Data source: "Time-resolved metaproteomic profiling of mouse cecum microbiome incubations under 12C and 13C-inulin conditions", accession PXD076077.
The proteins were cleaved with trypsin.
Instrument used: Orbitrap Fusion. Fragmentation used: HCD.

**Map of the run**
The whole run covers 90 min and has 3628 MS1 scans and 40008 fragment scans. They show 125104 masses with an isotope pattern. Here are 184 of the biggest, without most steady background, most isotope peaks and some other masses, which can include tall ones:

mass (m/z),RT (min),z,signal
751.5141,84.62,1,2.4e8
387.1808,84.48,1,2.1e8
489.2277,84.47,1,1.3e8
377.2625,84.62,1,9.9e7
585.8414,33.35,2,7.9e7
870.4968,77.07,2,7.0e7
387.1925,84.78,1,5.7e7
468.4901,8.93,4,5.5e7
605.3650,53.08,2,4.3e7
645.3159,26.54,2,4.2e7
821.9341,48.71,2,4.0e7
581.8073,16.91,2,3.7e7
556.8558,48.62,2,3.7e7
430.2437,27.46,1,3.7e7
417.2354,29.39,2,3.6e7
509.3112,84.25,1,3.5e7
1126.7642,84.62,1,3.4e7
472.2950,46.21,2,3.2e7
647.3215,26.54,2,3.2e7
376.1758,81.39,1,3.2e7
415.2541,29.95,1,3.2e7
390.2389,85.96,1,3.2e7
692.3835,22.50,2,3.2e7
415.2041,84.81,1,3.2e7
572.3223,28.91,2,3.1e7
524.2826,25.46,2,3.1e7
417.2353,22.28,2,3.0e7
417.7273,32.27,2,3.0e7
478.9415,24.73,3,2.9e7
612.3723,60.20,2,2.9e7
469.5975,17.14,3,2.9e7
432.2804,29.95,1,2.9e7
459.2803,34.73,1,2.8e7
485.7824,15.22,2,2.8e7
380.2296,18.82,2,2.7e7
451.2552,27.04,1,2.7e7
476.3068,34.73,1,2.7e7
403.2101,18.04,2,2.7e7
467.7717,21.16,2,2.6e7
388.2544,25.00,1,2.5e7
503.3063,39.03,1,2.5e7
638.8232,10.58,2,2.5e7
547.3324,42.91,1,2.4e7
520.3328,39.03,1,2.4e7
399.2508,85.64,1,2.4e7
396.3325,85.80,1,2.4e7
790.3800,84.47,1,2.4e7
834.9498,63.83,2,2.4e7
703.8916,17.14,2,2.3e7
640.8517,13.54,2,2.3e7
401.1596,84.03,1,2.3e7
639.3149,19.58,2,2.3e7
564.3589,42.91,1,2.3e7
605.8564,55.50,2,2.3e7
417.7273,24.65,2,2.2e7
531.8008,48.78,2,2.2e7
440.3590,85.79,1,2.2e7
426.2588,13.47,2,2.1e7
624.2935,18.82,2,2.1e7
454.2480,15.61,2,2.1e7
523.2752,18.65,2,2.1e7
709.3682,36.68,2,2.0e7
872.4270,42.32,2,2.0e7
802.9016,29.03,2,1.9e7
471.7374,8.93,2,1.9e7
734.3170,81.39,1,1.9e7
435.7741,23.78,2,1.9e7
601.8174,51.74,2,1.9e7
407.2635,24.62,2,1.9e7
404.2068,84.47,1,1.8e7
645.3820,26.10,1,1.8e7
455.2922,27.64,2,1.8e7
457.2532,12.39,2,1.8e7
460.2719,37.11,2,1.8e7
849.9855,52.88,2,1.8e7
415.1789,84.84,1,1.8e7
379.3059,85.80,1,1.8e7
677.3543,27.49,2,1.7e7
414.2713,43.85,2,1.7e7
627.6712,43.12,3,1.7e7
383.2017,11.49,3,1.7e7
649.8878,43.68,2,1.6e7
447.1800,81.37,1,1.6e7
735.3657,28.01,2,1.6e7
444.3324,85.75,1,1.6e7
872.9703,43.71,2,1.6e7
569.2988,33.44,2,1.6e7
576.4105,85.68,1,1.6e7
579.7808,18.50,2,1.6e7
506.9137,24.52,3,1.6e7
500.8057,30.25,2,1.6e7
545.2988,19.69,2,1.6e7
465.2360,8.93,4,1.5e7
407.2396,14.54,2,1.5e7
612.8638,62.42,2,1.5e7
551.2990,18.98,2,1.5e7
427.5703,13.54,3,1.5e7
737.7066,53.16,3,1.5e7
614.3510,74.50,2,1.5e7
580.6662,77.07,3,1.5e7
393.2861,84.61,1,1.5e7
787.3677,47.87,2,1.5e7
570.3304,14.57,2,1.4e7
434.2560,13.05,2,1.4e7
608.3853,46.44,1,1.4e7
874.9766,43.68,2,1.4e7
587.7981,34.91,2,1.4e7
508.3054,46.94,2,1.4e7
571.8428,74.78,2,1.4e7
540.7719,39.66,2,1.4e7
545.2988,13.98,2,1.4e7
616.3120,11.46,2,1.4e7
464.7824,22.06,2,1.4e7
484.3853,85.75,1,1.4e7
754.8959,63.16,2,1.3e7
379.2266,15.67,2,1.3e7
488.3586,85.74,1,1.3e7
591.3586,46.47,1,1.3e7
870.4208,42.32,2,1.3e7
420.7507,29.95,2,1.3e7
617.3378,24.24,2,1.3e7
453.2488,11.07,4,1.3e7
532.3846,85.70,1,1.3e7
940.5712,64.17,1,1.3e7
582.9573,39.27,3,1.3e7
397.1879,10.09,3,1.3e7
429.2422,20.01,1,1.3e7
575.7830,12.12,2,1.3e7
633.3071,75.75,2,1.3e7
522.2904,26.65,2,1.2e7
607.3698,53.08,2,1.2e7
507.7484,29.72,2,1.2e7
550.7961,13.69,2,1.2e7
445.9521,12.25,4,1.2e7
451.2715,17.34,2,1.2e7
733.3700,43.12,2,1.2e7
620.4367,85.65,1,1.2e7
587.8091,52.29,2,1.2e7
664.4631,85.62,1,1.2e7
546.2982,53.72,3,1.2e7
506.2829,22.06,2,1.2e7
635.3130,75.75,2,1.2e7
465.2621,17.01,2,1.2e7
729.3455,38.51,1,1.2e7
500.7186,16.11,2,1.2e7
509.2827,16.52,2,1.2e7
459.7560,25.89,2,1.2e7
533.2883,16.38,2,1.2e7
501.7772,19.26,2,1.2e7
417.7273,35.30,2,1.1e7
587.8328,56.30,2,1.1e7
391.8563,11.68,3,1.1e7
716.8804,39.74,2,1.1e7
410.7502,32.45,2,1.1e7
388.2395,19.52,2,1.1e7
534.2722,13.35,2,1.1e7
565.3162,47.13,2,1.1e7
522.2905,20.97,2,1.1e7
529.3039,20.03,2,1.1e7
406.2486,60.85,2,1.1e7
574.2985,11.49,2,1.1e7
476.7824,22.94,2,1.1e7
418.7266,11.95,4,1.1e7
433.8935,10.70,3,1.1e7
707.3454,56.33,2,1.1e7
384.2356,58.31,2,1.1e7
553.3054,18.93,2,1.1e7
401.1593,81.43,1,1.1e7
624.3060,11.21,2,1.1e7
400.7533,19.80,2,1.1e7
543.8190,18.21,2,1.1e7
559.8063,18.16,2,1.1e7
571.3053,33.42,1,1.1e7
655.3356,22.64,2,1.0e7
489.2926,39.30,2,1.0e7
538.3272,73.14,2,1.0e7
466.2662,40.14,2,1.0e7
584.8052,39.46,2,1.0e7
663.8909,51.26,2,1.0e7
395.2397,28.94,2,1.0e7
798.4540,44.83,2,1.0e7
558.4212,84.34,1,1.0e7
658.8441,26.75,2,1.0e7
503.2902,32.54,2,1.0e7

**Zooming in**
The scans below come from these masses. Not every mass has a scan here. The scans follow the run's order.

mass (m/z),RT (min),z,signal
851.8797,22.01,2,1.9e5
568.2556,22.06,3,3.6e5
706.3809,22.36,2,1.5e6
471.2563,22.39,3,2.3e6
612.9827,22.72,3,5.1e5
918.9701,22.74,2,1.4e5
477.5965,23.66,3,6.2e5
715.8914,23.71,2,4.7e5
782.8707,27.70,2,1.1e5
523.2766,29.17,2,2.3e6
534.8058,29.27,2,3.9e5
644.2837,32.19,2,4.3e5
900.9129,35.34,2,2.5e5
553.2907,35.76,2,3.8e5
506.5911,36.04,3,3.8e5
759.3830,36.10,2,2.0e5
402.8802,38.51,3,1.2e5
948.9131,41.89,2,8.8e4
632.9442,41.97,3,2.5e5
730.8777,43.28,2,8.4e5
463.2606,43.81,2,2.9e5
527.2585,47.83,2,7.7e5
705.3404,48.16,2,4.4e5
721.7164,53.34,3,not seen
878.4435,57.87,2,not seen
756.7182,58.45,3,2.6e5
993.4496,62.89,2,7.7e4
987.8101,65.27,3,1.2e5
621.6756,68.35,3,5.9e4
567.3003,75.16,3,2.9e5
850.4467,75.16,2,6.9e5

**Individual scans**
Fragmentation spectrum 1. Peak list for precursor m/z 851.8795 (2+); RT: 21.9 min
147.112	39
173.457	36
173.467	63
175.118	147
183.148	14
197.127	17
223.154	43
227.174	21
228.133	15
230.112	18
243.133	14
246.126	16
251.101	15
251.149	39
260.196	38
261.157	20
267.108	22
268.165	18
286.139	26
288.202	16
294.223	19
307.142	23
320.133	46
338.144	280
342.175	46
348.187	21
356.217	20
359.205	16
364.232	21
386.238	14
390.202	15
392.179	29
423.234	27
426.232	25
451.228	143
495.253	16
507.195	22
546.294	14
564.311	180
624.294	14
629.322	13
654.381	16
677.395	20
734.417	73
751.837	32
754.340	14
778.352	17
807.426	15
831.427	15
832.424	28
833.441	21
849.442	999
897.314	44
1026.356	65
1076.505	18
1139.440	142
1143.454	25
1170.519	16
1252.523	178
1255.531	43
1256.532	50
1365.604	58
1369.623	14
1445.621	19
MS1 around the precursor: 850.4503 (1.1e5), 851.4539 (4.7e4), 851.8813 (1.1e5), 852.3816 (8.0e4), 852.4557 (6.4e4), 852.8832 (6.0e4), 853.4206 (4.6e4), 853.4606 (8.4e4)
Sequence: AEHIILEC[+57.0215]TEC[+57.0215]GDR
ID confidence: very strong, 99%
Explained peaks: 338.144 (b(3)); 564.311 (b(5)); 1252.523 (y(10)); 175.118 (y(1)); 451.228 (b(4)); 1139.440 (y(9)); 1026.356 (y(8)); 1365.604 (y(11)); 320.133 (b(3)-H2O); 897.314 (y(7)); 751.837 (y(12)^2); 423.234 (a(4)); 507.195 (y(4)); 364.232 (int HII); 356.217 (int ILE); 677.395 (b(6))

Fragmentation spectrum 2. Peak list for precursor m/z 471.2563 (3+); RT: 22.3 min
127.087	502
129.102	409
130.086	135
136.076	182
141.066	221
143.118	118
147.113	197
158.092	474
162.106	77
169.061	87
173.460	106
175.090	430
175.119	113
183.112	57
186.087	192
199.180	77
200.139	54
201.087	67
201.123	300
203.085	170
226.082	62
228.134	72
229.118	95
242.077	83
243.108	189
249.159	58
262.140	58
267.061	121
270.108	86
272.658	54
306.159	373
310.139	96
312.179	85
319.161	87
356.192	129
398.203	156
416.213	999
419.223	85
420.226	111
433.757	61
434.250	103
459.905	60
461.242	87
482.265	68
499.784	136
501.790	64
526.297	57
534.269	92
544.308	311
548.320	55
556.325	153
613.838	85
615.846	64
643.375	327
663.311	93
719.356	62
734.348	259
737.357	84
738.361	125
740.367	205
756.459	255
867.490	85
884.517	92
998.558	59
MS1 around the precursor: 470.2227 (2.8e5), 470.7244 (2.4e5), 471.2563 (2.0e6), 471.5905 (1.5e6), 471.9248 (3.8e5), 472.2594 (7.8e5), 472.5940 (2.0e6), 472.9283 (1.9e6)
Sequence: NADLNQLVKPGDK
ID confidence: very strong, 99%
Explained peaks: 416.213 (y(4)); 158.092 (a(2)); 129.102 (y(1)-H2O); 643.375 (y(6)); 544.308 (y(5)); 201.123 (int DL-CO); 756.459 (y(7)); 147.113 (y(1)); 186.087 (b(2)); 243.108 (int NQ); 398.203 (y(4)-H2O); 556.325 (y(10)^2); 499.784 (y(9)^2); 130.086 (y(1)-NH3); 356.192 (int LNQ); 434.250 (y(8)-NH3^2); 229.118 (int DL); 884.517 (y(8)); 319.161 (y(3)); 169.061 (b(2)-NH3); 270.108 (int PGD); 613.838 (y(11)^2); 867.490 (y(8)-NH3); 228.134 (int LN); 433.757 (y(8)-H2O^2); 998.558 (y(9)); 262.140 (y(2)); 526.297 (y(5)-H2O); 272.658 (y(5)^2); 200.139 (int LN-CO)

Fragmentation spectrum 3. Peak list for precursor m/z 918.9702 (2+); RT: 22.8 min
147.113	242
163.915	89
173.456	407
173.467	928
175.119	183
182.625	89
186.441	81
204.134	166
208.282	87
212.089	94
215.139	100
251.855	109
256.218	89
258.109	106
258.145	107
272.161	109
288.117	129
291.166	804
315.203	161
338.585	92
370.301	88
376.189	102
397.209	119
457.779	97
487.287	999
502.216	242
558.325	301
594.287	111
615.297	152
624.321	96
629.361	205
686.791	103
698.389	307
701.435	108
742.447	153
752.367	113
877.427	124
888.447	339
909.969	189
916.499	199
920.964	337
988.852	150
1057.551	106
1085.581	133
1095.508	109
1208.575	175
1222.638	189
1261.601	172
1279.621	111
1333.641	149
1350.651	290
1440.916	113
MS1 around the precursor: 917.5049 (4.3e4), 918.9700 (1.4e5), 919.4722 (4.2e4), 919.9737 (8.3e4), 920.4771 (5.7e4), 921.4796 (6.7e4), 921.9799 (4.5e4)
Sequence: EDKELHDEVIAAPVSGK
ID confidence: very strong, 99%
Explained peaks: 487.287 (y(5)); 291.166 (y(3)); 558.325 (y(6)); 1350.651 (b(12)); 147.113 (y(1)); 502.216 (b(4)); 629.361 (y(7)); 909.969 (p-H2O^2); 1222.638 (y(12)); 1208.575 (b(10)); 1261.601 (b(11)-H2O); 204.134 (y(2)); 742.447 (y(8)); 615.297 (b(5)); 1085.581 (y(11)); 1279.621 (b(11)); 258.145 (int KE)

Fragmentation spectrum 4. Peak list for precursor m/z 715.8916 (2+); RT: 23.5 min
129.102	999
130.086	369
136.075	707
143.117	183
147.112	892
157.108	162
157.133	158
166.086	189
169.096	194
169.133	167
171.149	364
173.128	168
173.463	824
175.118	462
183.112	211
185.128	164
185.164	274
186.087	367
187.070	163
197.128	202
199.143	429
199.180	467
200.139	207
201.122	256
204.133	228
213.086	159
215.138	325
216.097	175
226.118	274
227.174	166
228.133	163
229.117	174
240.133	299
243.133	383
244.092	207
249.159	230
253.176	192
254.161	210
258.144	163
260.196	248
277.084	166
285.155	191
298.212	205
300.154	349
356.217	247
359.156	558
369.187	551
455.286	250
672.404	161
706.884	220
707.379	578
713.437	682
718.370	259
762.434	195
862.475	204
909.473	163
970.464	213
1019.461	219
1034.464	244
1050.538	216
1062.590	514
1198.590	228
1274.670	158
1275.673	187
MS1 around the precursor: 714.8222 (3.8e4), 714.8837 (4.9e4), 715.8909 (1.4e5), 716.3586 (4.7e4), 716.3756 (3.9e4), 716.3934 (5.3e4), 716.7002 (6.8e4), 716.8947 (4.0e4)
Sequence: RPDTVPLVYQSR
ID confidence: strong, 90%
Explained peaks: 136.075 (imm(Y)); 707.379 (p-NH3^2); 369.187 (b(3)); 1062.590 (y(9)); 175.118 (y(1)); 706.884 (p-H2O^2); 254.161 (b(2)); 862.475 (y(7)); 1275.673 (y(11) iso1); 157.108 (y(1)-H2O); 1274.670 (y(11))

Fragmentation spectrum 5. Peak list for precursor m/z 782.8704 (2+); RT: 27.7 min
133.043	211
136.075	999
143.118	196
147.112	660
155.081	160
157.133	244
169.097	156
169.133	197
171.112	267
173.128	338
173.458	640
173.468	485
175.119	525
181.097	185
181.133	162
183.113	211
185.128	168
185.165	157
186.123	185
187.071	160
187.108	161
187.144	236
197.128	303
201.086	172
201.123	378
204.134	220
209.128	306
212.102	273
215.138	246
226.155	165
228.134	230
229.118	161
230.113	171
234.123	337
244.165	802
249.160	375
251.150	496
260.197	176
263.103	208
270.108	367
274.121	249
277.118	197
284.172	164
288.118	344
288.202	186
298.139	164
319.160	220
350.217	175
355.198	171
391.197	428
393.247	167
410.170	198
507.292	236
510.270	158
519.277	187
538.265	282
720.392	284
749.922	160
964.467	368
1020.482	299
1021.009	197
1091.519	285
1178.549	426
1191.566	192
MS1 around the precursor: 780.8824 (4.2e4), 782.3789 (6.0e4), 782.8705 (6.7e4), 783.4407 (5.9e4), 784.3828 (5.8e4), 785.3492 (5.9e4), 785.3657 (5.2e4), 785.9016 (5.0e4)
Sequence: ADTVSAGEDSITVDGK
ID confidence: very strong, 99%
Explained peaks: 147.112 (y(1)); 1178.549 (y(12)); 270.108 (b(3)-H2O); 288.118 (b(3)); 1020.482 (y(10)); 1091.519 (y(11)); 204.134 (y(2)); 319.160 (y(3)); 519.277 (y(5)); 186.123 (y(2)-H2O); 187.108 (y(2)-NH3); 187.071 (b(2))

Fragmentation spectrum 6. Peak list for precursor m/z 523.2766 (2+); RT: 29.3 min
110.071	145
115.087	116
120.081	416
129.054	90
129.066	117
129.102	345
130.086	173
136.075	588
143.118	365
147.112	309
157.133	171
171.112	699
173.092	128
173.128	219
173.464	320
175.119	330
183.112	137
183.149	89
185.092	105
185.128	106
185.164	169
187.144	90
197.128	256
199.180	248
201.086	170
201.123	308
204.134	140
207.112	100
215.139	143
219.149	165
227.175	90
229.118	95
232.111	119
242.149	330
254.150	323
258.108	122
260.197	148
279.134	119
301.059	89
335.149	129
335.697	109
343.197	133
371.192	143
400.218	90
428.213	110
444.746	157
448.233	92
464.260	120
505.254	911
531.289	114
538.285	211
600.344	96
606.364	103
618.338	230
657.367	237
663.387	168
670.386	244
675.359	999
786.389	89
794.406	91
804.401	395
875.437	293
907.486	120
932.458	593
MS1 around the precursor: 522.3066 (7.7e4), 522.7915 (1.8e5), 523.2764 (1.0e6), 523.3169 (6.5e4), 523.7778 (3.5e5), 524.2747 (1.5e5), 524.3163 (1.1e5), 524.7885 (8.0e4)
Sequence: LGAEGIGLC[+57.0215]R
ID confidence: very strong, 99%
Explained peaks: 675.359 (y(6)); 505.254 (y(4)); 171.112 (b(2)); 932.458 (y(9)); 804.401 (y(7)); 143.118 (a(2)); 175.119 (y(1)); 242.149 (b(3)); 875.437 (y(8)); 618.338 (y(5)); 201.086 (int AE); 371.192 (b(4)); 343.197 (a(4)); 335.149 (y(2)); 173.092 (int AE-CO); 258.108 (int GAE); 129.066 (int GA); 428.213 (b(5)); 448.233 (y(3)); 400.218 (a(5)); 786.389 (y(7)-H2O)

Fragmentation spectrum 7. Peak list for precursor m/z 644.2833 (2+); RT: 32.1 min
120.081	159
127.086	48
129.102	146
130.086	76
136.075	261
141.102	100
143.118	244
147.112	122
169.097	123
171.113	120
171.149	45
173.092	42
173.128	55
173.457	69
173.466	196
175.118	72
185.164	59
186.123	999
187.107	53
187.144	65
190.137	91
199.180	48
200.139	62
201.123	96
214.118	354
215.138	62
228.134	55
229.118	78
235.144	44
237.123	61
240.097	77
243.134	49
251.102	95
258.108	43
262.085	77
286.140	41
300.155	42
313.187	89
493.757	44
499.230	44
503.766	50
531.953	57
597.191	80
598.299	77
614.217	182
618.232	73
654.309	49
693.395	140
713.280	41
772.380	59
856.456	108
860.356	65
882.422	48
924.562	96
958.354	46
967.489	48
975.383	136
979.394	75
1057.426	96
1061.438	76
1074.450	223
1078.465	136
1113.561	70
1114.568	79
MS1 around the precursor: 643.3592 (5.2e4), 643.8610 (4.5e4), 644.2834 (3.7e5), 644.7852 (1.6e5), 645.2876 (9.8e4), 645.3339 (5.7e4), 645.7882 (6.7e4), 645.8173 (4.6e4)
Sequence: NVVDFVHNDND
ID confidence: very strong, 99%
Explained peaks: 186.123 (a(2)); 214.118 (b(2)); 1074.450 (y(9)); 614.217 (y(5)); 120.081 (imm(F)); 975.383 (y(8)); 1057.426 (y(9)-NH3); 313.187 (b(3)); 597.191 (y(5)-NH3); 860.356 (y(7)); 958.354 (y(8)-NH3); 499.230 (int DFVH); 713.280 (y(6))

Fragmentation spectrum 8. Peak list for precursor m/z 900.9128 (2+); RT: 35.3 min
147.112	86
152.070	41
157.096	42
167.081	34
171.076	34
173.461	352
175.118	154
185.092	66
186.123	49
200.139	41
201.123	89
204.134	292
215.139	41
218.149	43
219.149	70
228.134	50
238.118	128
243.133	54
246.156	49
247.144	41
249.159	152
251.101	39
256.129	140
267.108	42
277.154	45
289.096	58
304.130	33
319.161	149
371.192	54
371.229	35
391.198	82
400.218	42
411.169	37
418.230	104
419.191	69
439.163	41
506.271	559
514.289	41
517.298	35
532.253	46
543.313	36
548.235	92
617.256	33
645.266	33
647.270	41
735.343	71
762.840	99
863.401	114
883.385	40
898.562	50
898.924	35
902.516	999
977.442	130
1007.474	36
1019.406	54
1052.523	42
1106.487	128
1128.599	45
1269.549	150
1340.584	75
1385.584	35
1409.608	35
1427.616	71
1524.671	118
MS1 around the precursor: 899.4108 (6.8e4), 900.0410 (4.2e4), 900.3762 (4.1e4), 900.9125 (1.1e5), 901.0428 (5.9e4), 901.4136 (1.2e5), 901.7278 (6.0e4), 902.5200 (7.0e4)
Sequence: YLPSAYENGANDPYAR
ID confidence: very strong, 99%
Explained peaks: 506.271 (y(4)); 175.118 (y(1)); 249.159 (a(2)); 1269.549 (y(11)); 256.129 (int PSA); 977.442 (y(9)); 1106.487 (y(10)); 238.118 (int PSA-H2O); 1524.671 (y(14)); 863.401 (y(8)); 762.840 (y(14)^2); 548.235 (int PSAYE); 1340.584 (y(12)); 1427.616 (y(13)); 735.343 (y(6)); 419.191 (int PSAY); 246.156 (y(2)); 277.154 (b(2)); 1409.608 (y(13)-H2O)

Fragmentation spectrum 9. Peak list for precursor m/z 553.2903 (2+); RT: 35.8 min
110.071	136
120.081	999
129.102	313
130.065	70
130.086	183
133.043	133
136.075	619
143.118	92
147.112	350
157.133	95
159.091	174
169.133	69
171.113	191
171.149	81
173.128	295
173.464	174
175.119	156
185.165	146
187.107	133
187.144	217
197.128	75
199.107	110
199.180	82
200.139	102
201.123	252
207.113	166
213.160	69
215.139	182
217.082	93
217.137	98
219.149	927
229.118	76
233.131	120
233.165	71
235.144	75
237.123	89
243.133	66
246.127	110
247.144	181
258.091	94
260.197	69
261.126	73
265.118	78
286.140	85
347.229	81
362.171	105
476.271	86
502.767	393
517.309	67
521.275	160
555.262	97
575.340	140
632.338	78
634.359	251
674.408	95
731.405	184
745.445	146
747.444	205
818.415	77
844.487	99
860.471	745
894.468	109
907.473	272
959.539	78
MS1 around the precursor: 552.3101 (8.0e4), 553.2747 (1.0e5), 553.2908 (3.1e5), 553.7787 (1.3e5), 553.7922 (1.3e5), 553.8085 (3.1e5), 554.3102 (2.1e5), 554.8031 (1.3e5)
Sequence: TPC[+57.0215]LLTC[+57.0215]IK
ID confidence: moderate, 75%
Could also be: TPC[+57.0215]LITC[+57.0215]IK [very weak, 25%]
These differ only by I and L, which have the same mass.
Explained peaks, assuming the first: 502.767 (y(8)^2); 147.112 (y(1)); 129.102 (y(1)-H2O); 907.473 (y(7)); 634.359 (y(5)); 747.444 (y(6)); 171.113 (a(2)); 130.086 (y(1)-NH3); 521.275 (y(4)); 133.043 (imm(C(cam))); 199.107 (b(2)); 260.197 (y(2))

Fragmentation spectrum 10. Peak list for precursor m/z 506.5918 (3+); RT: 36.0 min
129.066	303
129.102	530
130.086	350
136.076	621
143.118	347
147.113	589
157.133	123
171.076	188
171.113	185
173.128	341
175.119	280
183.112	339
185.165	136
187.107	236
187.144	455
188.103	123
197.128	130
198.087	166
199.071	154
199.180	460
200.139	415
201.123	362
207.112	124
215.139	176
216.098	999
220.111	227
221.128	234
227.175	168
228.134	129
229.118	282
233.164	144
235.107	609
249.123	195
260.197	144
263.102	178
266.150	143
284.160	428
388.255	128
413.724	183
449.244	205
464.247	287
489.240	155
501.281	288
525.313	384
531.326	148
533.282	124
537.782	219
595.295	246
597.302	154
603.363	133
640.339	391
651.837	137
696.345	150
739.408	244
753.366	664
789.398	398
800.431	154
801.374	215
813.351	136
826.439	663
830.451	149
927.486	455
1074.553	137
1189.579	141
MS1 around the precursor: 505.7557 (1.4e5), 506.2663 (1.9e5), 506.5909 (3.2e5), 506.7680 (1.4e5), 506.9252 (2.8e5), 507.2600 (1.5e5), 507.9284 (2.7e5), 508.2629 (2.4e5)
Sequence: TNIDFTSVDHQIK
ID confidence: very strong, 99%
Explained peaks: 216.098 (b(2)); 826.439 (y(7)); 147.113 (y(1)); 129.102 (y(1)-H2O); 927.486 (y(8)); 640.339 (y(5)); 525.313 (y(4)); 130.086 (y(1)-NH3); 464.247 (y(8)^2); 595.295 (y(10)^2); 739.408 (y(6)); 537.782 (y(9)^2); 413.724 (y(7)^2); 198.087 (b(2)-H2O); 199.071 (b(2)-NH3); 260.197 (y(2)); 1189.579 (y(10)); 1074.553 (y(9)); 651.837 (y(11)^2); 388.255 (y(3)); 188.103 (a(2))

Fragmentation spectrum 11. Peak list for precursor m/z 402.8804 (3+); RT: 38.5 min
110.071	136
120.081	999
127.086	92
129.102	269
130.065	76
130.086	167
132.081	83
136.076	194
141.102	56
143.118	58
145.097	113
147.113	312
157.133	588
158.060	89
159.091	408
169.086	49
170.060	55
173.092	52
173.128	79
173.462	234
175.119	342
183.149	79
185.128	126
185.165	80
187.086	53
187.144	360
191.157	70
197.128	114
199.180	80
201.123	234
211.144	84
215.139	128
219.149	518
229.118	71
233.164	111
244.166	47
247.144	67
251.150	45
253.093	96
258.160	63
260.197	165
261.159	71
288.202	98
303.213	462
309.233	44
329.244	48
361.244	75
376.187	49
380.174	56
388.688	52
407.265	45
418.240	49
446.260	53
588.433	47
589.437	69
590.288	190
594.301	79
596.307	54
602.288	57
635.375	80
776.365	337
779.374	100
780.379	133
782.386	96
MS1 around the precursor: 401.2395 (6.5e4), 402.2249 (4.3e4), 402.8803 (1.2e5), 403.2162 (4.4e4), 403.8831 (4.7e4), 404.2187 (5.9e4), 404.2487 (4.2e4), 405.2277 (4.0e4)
Sequence: ALFVWGDDKR
ID confidence: very strong, 99%
Explained peaks: 120.081 (imm(F)); 157.133 (a(2)); 303.213 (y(2)); 159.091 (imm(W)); 175.119 (y(1)); 776.365 (y(6)); 590.288 (y(5)); 185.128 (b(2)); 380.174 (y(6)-NH3^2); 388.688 (y(6)^2); 418.240 (y(3))

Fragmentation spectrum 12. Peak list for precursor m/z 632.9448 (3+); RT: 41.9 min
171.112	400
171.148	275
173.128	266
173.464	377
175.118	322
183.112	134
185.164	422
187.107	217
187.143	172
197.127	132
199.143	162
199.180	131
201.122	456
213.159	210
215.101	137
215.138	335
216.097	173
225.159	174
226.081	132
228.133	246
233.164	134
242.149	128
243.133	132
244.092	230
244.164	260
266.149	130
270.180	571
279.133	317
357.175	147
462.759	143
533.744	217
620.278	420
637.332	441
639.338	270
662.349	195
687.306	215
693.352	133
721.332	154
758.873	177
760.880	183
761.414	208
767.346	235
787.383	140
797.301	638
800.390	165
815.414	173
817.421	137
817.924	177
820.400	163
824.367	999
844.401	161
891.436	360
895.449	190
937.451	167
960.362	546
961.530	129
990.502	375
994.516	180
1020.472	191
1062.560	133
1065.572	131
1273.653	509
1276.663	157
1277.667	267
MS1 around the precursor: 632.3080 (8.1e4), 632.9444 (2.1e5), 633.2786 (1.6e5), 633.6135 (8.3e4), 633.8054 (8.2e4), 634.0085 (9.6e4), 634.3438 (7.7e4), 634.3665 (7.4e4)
Sequence: AHGESEGEYIGFGC[+57.0215]LDR
ID confidence: strong, 90%
Explained peaks: 824.367 (y(7)); 797.301 (b(8)); 960.362 (b(9)); 620.278 (y(5)); 175.118 (y(1)); 767.346 (y(6)); 937.451 (y(8))

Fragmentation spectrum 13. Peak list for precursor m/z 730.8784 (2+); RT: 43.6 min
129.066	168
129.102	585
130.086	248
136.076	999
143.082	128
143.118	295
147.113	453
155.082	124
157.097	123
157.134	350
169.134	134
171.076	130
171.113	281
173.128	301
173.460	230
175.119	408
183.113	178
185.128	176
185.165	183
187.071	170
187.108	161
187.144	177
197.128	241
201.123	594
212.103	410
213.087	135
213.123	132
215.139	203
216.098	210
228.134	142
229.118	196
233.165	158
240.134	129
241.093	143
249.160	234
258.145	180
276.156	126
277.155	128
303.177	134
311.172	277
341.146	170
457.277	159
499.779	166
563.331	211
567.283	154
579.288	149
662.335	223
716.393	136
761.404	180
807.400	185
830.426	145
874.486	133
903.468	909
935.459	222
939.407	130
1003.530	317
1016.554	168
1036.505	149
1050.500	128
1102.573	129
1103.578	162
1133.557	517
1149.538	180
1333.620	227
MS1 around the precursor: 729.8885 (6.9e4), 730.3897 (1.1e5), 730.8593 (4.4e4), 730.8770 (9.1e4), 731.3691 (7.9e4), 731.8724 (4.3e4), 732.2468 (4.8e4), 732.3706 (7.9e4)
Sequence: unassigned

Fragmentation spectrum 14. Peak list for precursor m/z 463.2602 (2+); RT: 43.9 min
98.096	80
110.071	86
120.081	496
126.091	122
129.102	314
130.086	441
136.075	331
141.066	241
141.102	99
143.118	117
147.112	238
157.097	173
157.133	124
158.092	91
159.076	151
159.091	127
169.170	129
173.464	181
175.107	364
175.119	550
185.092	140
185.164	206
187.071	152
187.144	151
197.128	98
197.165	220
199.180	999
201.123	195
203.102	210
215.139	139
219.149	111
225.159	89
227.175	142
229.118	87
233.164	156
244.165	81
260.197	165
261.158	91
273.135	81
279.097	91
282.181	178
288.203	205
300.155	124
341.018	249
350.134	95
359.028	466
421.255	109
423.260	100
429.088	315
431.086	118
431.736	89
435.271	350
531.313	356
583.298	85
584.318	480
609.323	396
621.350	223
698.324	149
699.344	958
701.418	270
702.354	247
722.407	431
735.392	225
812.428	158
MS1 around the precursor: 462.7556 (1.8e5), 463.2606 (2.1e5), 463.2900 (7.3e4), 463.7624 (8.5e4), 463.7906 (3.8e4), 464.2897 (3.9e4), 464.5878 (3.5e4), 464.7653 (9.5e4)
Sequence: LIDYFVR
ID confidence: strong, 90%
Explained peaks: 199.180 (a(2)); 699.344 (y(5)); 175.119 (y(1)); 120.081 (imm(F)); 584.318 (y(4)); 136.075 (imm(Y)); 812.428 (y(6)); 227.175 (b(2)); 421.255 (y(3)); 158.092 (y(1)-NH3)

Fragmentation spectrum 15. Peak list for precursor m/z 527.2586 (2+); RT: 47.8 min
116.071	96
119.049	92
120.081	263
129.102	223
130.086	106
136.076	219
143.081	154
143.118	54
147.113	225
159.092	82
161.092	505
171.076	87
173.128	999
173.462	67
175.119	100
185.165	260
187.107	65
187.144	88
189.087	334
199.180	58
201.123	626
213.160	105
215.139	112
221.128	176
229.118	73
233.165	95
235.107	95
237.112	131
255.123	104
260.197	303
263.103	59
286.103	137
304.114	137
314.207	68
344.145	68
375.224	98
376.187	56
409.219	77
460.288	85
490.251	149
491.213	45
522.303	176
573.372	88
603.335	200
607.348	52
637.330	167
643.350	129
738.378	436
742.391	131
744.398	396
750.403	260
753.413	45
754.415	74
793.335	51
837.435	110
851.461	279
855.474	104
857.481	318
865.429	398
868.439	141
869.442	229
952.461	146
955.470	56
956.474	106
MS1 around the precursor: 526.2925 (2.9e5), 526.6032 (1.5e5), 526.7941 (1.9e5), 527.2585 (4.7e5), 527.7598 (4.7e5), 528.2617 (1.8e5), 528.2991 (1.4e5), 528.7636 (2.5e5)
Sequence: TSDFLDDLK
ID confidence: very strong, 99%
Explained peaks: 161.092 (a(2)); 865.429 (y(7)); 189.087 (b(2)); 260.197 (y(2)); 120.081 (imm(F)); 750.403 (y(6)); 147.113 (y(1)); 129.102 (y(1)-H2O); 603.335 (y(5)); 490.251 (y(4)); 952.461 (y(8)); 304.114 (b(3)); 286.103 (b(3)-H2O); 130.086 (y(1)-NH3); 375.224 (y(3)); 171.076 (b(2)-H2O); 344.145 (int LDD); 376.187 (int DFL); 491.213 (int DFLD)

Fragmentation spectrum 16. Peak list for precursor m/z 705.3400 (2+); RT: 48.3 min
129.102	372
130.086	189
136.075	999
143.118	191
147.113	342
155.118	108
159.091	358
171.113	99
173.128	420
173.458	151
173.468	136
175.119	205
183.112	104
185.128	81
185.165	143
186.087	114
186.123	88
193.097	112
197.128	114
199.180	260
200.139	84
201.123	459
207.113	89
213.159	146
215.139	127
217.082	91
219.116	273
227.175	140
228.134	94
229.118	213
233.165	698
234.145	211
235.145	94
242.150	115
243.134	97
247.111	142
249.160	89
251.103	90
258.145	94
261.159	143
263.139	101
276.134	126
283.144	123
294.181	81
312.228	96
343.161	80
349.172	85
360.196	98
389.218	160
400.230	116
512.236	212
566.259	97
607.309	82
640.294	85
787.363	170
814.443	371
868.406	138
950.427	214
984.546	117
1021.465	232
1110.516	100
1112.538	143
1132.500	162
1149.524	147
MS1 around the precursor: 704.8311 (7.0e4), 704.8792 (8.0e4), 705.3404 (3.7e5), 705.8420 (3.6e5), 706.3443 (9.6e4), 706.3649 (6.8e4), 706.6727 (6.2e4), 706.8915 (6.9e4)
Sequence: FIQAYFQYDSK
ID confidence: very strong, 99%
Explained peaks: 136.075 (imm(Y)); 233.165 (a(2)); 129.102 (y(1)-H2O); 147.113 (y(1)); 1021.465 (y(8)); 950.427 (y(7)); 512.236 (y(4)); 234.145 (y(2)); 130.086 (y(1)-NH3); 787.363 (y(6)); 1132.500 (y(9)-NH3); 389.218 (b(3)); 1149.524 (y(9)); 261.159 (b(2)); 566.259 (y(9)-H2O^2); 349.172 (y(3)); 640.294 (y(5))

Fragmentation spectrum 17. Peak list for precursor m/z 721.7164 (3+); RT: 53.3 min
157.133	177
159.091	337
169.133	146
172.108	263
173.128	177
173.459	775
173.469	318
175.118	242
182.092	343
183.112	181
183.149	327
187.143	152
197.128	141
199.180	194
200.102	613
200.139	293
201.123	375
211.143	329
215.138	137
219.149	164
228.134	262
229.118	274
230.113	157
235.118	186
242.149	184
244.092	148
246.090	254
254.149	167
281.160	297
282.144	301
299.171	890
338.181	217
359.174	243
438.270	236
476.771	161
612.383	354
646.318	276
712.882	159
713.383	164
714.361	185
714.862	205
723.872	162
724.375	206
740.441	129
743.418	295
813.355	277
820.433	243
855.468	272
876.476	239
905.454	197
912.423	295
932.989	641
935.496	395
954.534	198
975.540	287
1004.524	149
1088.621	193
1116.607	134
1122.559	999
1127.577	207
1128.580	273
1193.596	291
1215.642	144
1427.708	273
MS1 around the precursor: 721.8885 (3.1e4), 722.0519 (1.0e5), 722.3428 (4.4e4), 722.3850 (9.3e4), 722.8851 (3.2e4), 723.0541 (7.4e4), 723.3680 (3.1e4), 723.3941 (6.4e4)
Sequence: QAVPLINPHAPLVGTGMEYR
ID confidence: weak, 45%
Could also be: QAVPLINPHAPIVGTGMEYR [weak, 45%]
These differ only by I and L, which have the same mass.
Explained peaks, assuming the first: 1122.559 (y(10)); 299.171 (b(3)); 932.989 (y(17)^2); 200.102 (b(2)); 182.092 (b(2)-H2O); 282.144 (b(3)-NH3); 281.160 (b(3)-H2O); 912.423 (y(8)); 1193.596 (y(11)); 813.355 (y(7)); 1427.708 (y(13)); 172.108 (a(2)); 175.118 (y(1)); 438.270 (int PLIN); 338.181 (y(2)); 714.862 (y(13)^2 iso1); 714.361 (y(13)^2); 476.771 (b(9)-H2O^2)

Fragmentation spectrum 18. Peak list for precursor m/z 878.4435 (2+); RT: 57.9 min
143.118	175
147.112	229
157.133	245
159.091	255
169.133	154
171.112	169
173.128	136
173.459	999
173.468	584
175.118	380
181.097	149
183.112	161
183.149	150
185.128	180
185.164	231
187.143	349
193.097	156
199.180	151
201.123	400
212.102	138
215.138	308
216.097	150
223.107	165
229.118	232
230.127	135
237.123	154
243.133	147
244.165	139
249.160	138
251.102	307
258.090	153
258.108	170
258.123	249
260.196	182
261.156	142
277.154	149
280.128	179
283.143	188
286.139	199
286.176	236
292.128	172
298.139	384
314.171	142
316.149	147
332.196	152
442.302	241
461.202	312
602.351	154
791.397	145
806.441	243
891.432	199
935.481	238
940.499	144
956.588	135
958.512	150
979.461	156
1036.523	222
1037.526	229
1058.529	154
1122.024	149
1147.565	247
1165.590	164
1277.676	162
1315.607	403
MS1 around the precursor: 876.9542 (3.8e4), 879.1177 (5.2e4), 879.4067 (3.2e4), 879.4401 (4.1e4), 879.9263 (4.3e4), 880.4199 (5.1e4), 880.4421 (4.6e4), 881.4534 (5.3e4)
Sequence: EVSYIQTEGFAAAELK
ID confidence: very strong, 99%
Explained peaks: 201.123 (a(2)); 298.139 (b(3)-H2O); 461.202 (b(4)-H2O); 1147.565 (y(11)-NH3); 806.441 (y(8)); 935.481 (y(9)); 229.118 (b(2)); 147.112 (y(1)); 1037.526 (y(10) iso1); 1036.523 (y(10)); 260.196 (y(2)); 1277.676 (y(12)); 602.351 (y(6)); 316.149 (b(3)); 314.171 (int AEL)

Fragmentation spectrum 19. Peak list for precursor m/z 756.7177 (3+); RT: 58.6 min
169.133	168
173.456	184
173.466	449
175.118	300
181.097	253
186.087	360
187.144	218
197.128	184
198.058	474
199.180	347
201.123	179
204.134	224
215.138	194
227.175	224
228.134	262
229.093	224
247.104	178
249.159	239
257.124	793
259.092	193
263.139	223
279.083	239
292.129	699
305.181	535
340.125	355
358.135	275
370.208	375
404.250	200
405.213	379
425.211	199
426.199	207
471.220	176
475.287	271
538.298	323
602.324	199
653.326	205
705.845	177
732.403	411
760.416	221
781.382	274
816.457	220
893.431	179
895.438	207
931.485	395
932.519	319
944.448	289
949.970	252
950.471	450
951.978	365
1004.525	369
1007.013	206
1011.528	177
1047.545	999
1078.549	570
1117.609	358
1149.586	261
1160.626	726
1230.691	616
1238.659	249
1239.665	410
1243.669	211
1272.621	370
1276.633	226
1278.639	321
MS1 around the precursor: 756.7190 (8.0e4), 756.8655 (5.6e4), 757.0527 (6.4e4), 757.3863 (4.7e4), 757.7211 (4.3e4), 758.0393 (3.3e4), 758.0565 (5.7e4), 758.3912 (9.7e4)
Sequence: GAQIINVYHGGTLYQDLSYR
ID confidence: very strong, 99%
Explained peaks: 257.124 (b(3)); 950.471 (y(16)^2 iso1); 370.208 (b(4)); 1272.621 (y(11)); 538.298 (y(4)); 175.118 (y(1)); 944.448 (y(7)); 781.382 (y(6)); 949.970 (y(16)^2); 653.326 (y(5)); 425.211 (y(3)); 893.431 (y(15)^2)

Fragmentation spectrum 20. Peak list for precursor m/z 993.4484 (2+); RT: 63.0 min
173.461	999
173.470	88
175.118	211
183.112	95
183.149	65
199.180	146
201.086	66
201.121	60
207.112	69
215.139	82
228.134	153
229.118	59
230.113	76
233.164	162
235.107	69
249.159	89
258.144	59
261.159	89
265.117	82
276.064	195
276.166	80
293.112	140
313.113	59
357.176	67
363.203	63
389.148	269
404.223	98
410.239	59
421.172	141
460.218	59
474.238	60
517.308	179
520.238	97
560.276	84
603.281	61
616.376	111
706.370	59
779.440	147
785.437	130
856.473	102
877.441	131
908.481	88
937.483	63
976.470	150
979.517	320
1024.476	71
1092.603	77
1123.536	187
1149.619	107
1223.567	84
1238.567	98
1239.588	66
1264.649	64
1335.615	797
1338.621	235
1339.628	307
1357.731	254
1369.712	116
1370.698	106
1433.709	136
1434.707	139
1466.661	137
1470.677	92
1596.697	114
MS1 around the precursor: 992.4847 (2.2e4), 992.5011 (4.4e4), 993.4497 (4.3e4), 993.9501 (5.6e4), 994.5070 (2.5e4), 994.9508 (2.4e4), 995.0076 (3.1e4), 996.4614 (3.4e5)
Sequence: VGAYEMPDFSESLGVNDR
ID confidence: strong, 90%
Explained peaks: 1335.615 (y(12)); 175.118 (y(1)); 1123.536 (y(10)); 228.134 (b(3)); 976.470 (y(9)); 421.172 (int GAYE); 1466.661 (y(13)); 1238.567 (y(11)); 520.238 (b(5)); 560.276 (y(5)); 258.144 (int SLG)

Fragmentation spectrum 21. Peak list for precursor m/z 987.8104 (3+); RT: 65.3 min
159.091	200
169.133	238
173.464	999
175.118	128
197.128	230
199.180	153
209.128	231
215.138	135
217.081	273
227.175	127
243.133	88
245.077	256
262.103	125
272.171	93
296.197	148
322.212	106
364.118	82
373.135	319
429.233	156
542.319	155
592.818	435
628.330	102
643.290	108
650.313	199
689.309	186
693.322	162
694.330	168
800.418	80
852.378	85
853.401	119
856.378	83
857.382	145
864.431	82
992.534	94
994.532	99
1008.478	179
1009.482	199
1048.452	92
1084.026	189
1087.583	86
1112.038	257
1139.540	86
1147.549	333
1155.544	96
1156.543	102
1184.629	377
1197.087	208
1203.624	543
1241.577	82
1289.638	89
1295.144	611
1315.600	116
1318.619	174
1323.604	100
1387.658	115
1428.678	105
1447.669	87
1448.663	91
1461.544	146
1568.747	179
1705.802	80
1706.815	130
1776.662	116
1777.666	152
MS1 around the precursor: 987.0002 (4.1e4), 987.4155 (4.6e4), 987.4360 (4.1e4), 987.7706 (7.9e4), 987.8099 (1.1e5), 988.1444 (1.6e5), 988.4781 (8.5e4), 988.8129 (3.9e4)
Sequence: DEQPVVAGPYTVHSYDPNGAWVLYQR
ID confidence: strong, 90%
Explained peaks: 1295.144 (y(23)^2); 1203.624 (y(10)); 1147.549 (y(20)^2); 373.135 (b(3)); 217.081 (a(2)); 1112.038 (y(19)^2); 245.077 (b(2)); 1197.087 (y(21)^2); 159.091 (imm(W)); 650.313 (b(6)-H2O); 1568.747 (y(13)); 296.197 (int PVV); 1706.815 (y(14) iso1); 175.118 (y(1)); 853.401 (y(14)^2); 992.534 (y(8)); 1139.540 (b(11)-H2O); 1705.802 (y(14))

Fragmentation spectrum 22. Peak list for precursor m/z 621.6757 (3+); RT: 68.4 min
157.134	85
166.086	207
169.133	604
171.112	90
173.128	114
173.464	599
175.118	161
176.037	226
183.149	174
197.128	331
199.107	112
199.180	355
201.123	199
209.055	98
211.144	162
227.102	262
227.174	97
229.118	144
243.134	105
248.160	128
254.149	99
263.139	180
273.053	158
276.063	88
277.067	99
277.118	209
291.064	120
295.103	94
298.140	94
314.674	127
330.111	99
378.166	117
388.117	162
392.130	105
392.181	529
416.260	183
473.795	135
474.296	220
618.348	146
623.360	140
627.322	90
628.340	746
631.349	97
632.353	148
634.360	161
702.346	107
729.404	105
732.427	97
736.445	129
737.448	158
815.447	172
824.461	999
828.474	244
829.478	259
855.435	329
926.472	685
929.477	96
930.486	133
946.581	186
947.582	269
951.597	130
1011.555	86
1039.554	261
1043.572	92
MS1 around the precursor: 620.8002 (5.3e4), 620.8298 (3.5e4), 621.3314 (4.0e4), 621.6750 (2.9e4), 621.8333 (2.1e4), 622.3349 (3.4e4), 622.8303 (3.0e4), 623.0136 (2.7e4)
Sequence: ALTHGFLDAIPVPDIQR
ID confidence: strong, 90%
Explained peaks: 824.461 (y(7)); 628.340 (y(5)); 926.472 (b(9)); 855.435 (b(8)); 1039.554 (b(10)); 416.260 (y(3)); 175.118 (y(1)); 314.674 (y(5)^2); 627.322 (b(6)); 1011.555 (a(10)); 157.134 (a(2))

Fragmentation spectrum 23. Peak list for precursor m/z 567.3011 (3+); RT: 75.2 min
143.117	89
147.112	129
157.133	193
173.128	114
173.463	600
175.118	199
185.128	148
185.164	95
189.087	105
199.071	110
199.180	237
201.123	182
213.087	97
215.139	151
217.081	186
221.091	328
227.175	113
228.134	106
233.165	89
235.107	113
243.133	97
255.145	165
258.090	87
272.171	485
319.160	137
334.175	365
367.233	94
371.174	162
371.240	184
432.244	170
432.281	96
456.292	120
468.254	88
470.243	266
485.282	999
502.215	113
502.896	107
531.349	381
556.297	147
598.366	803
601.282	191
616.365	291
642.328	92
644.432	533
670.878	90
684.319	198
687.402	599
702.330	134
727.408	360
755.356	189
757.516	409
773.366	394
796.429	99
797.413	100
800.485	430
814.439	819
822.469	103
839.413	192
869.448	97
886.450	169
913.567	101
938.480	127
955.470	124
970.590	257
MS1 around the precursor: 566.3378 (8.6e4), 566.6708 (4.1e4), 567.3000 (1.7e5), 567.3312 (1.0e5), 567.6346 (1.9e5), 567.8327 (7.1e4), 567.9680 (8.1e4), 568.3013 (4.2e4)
Sequence: MPC[+57.0215]LVTALSELNVPR
ID confidence: very strong, 99%
Explained peaks: 485.282 (y(4)); 814.439 (y(7)); 598.366 (y(5)); 272.171 (y(2)); 773.366 (b(7)); 727.408 (y(6)); 470.243 (int PC[+57.0215]LV); 175.118 (y(1)); 684.319 (b(6)-H2O); 601.282 (b(5)); 755.356 (b(7)-H2O); 371.240 (y(3)); 886.450 (b(8)); 255.145 (y(2)-NH3); 371.174 (int PC[+57.0215]L); 702.330 (b(6)); 955.470 (b(9)-H2O); 502.215 (b(4)); 797.413 (y(7)-NH3); 796.429 (y(7)-H2O); 642.328 (int PC[+57.0215]LVTA); 468.254 (y(4)-NH3)

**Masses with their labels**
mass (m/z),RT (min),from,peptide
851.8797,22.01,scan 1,AEHIILEC[+57.0215]TEC[+57.0215]GDR
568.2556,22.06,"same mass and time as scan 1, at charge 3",AEHIILEC[+57.0215]TEC[+57.0215]GDR
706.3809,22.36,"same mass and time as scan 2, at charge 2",NADLNQLVKPGDK
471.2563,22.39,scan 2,NADLNQLVKPGDK
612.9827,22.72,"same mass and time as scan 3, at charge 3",EDKELHDEVIAAPVSGK
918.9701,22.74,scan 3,EDKELHDEVIAAPVSGK
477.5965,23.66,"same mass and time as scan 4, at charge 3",RPDTVPLVYQSR
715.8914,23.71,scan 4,RPDTVPLVYQSR
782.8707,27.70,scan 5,ADTVSAGEDSITVDGK
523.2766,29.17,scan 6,LGAEGIGLC[+57.0215]R
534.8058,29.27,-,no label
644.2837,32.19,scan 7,NVVDFVHNDND
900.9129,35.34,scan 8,YLPSAYENGANDPYAR
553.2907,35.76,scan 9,TPC[+57.0215]LLTC[+57.0215]IK (I or L uncertain)
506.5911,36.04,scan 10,TNIDFTSVDHQIK
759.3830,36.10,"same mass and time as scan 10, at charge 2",TNIDFTSVDHQIK
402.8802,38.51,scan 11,ALFVWGDDKR
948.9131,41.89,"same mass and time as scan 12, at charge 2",AHGESEGEYIGFGC[+57.0215]LDR
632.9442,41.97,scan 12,AHGESEGEYIGFGC[+57.0215]LDR
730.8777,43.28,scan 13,no label
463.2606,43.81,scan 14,LIDYFVR
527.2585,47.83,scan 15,TSDFLDDLK
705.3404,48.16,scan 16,FIQAYFQYDSK
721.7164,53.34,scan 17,QAVPLINPHAPLVGTGMEYR (I or L uncertain)
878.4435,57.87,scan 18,EVSYIQTEGFAAAELK
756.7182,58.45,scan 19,GAQIINVYHGGTLYQDLSYR
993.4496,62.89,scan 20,VGAYEMPDFSESLGVNDR
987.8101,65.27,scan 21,DEQPVVAGPYTVHSYDPNGAWVLYQR
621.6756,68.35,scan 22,ALTHGFLDAIPVPDIQR
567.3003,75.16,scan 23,MPC[+57.0215]LVTALSELNVPR
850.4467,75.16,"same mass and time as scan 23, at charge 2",MPC[+57.0215]LVTALSELNVPR